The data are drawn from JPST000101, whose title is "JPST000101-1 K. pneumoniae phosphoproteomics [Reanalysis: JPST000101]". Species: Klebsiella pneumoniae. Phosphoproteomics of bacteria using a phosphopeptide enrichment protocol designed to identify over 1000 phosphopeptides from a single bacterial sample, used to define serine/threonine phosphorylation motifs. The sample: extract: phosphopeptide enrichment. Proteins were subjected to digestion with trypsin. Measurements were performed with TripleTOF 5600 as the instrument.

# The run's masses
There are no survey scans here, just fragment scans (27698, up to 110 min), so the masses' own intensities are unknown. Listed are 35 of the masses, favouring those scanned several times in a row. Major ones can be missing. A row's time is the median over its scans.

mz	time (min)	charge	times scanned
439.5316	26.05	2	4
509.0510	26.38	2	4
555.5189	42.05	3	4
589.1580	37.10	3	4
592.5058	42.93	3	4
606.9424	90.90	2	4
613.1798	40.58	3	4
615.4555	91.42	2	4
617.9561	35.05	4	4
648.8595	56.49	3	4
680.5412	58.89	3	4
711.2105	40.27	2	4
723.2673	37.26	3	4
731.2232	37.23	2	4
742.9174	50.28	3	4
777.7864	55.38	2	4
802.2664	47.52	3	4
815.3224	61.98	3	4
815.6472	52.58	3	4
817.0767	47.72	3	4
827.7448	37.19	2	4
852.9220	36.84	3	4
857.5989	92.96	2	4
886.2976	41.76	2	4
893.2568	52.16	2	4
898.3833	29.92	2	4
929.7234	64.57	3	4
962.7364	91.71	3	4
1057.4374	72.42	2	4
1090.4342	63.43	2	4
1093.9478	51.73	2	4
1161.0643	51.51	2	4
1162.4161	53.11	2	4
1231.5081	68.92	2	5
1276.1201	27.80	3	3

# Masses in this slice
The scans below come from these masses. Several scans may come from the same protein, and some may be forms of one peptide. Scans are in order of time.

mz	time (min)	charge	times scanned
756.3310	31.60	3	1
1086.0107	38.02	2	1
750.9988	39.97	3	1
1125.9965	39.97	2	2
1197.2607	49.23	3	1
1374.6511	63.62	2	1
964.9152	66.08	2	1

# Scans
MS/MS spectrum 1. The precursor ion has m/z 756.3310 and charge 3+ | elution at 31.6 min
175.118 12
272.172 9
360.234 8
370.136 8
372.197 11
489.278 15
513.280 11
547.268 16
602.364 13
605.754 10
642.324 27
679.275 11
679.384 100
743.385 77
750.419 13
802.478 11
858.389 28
Peptide: NRLEESEAS[Phospho]NDQAPVQM[Oxidation]PR
ID confidence: moderate
Alternatives: NRLEES[Phospho]EASNDQAPVQM[Oxidation]PR (very weak)
From: Z-ring associated protein G (FZ928_23910, A0A5C2LNC0)
Peaks accounted for (top candidate):
175.118: y1
272.172: y2
547.268: y4
743.385: y6
372.197: y6++
513.280: b4
642.324: b5
858.389: b7
679.384: y6-CH4SO

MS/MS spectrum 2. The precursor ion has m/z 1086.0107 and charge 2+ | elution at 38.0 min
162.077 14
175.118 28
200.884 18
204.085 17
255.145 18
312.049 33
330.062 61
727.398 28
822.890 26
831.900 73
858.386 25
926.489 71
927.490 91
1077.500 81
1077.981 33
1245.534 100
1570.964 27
Peptide: NRLEESEASNDQAPVQMPR
ID confidence: weak
From: Z-ring associated protein G (FZ928_23910, A0A5C2LNC0), if the peptide is right
Peaks accounted for:
175.118: y1
727.398: y6
926.489: y8
858.386: b7
1245.534: b11
255.145: y2-NH3
1077.500: prec-NH3++

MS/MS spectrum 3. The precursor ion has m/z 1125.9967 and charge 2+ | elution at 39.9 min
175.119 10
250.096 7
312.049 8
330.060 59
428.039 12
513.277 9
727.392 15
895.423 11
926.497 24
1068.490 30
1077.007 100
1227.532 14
Peptide: NRLEES[Phospho]EASNDQAPVQMPR
ID confidence: very weak
Alternatives: NRLEESEAS[Phospho]NDQAPVQMPR (very weak)
From: Z-ring associated protein G (FZ928_23910, A0A5C2LNC0), if the peptide is right
Peaks accounted for (top candidate):
175.119: y1
727.392: y6
926.497: y8
513.277: b4
1227.532: b11-H3PO4
1077.007: prec-H3PO4++

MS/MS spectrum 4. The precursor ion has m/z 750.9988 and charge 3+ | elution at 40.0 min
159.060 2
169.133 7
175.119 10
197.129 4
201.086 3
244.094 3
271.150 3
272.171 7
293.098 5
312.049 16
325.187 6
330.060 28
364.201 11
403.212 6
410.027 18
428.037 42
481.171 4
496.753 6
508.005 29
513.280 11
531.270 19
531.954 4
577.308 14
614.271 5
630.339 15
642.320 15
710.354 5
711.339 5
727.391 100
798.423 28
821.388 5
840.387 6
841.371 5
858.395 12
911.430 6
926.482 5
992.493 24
Peptide: NRLEESEAS[Phospho]NDQAPVQMPR
ID confidence: weak
Alternatives: NRLEES[Phospho]EASNDQAPVQMPR (very weak)
From: Z-ring associated protein G (FZ928_23910, A0A5C2LNC0)
Peaks accounted for (top candidate):
175.119: y1
272.171: y2
403.212: y3
531.270: y4
630.339: y5
727.391: y6
364.201: y6++
798.423: y7
926.482: y8
271.150: b2
513.280: b4
642.320: b5
858.395: b7
711.339: b6-H2O
840.387: b7-H2O
841.371: b7-NH3
614.271: b11-H3PO4++
169.133: internal PV-CO
197.129: internal PV
201.086: internal EA
244.094: internal DQ
325.187: internal PVQ

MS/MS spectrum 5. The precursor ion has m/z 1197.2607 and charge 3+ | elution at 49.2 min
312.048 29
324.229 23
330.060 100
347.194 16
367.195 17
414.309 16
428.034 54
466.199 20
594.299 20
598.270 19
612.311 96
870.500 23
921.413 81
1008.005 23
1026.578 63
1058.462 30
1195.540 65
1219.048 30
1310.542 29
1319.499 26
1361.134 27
Peptide: KVTIAELDGVKPLLITGADDDDDHHGHDHGAAEK
ID confidence: weak
From: High-affinity zinc uptake system protein ZnuA (znuA_2, A0A377V371), if the peptide is right
Peaks accounted for:
347.194: y3
612.311: y6
921.413: y9
1058.462: y10
1195.540: y11
598.270: y11++
1310.542: y12
870.500: b8
1026.578: b10
594.299: y6-H2O
324.229: internal PLL

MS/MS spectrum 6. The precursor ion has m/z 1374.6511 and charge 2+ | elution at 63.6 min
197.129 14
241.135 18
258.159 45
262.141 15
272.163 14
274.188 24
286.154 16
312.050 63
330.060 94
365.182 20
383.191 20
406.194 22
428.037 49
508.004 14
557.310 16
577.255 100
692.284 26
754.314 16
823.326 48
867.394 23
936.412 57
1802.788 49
Peptide: WVEGLTFIGESASGHQILMDGNSGDK
ID confidence: strong
From: OsmC family protein (yhfA, A6TEZ5)
Peaks accounted for:
262.141: y2
406.194: y4
577.255: y6
692.284: y7
823.326: y8
936.412: y9
1802.788: y18
286.154: b2
258.159: a2

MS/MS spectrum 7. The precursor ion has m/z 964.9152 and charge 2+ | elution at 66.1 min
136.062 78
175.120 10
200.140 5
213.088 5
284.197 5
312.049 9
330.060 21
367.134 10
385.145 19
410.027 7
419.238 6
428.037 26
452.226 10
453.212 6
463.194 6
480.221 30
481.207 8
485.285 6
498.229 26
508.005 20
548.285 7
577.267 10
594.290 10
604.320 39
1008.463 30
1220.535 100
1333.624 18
Peptide: S[Phospho]SNNLLPDSMADANPFR
ID confidence: weak
Alternatives: SS[Phospho]NNLLPDSMADANPFR (very weak)
From: Z-ring associated protein G (FZ928_23910, A0A5C2LNC0)
Peaks accounted for (top candidate):
175.120: y1
419.238: y3
604.320: y5
1008.463: y9
1220.535: y11
1333.624: y12
385.145: b4-H3PO4
498.229: b5-H3PO4
213.088: internal PD

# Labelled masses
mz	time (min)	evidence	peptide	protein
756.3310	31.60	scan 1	NRLEESEAS[Phospho]NDQAPVQM[Oxidation]PR (site uncertain)	Z-ring associated protein G (A0A5C2LNC0)
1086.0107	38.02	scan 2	NRLEESEASNDQAPVQMPR (uncertain)	Z-ring associated protein G (A0A5C2LNC0), if the peptide is right
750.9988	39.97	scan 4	NRLEESEAS[Phospho]NDQAPVQMPR (site uncertain)	Z-ring associated protein G (A0A5C2LNC0)
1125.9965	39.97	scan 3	NRLEES[Phospho]EASNDQAPVQMPR (only a guess)	Z-ring associated protein G (A0A5C2LNC0), if the peptide is right
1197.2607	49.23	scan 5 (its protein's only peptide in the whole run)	KVTIAELDGVKPLLITGADDDDDHHGHDHGAAEK (uncertain)	High-affinity zinc uptake system protein ZnuA (A0A377V371), if the peptide is right (rests on one peptide)
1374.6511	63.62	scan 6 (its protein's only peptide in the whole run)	WVEGLTFIGESASGHQILMDGNSGDK	yhfA (rests on one peptide)
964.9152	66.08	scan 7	S[Phospho]SNNLLPDSMADANPFR (site uncertain)	Z-ring associated protein G (A0A5C2LNC0)

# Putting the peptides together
- Scans 1, 4 and 7: 2 peptides of Z-ring associated protein G (FZ928_23910, A0A5C2LNC0). These scans cover residues 80-115 of its 132 residues. Scans 2 and 3 may belong here too.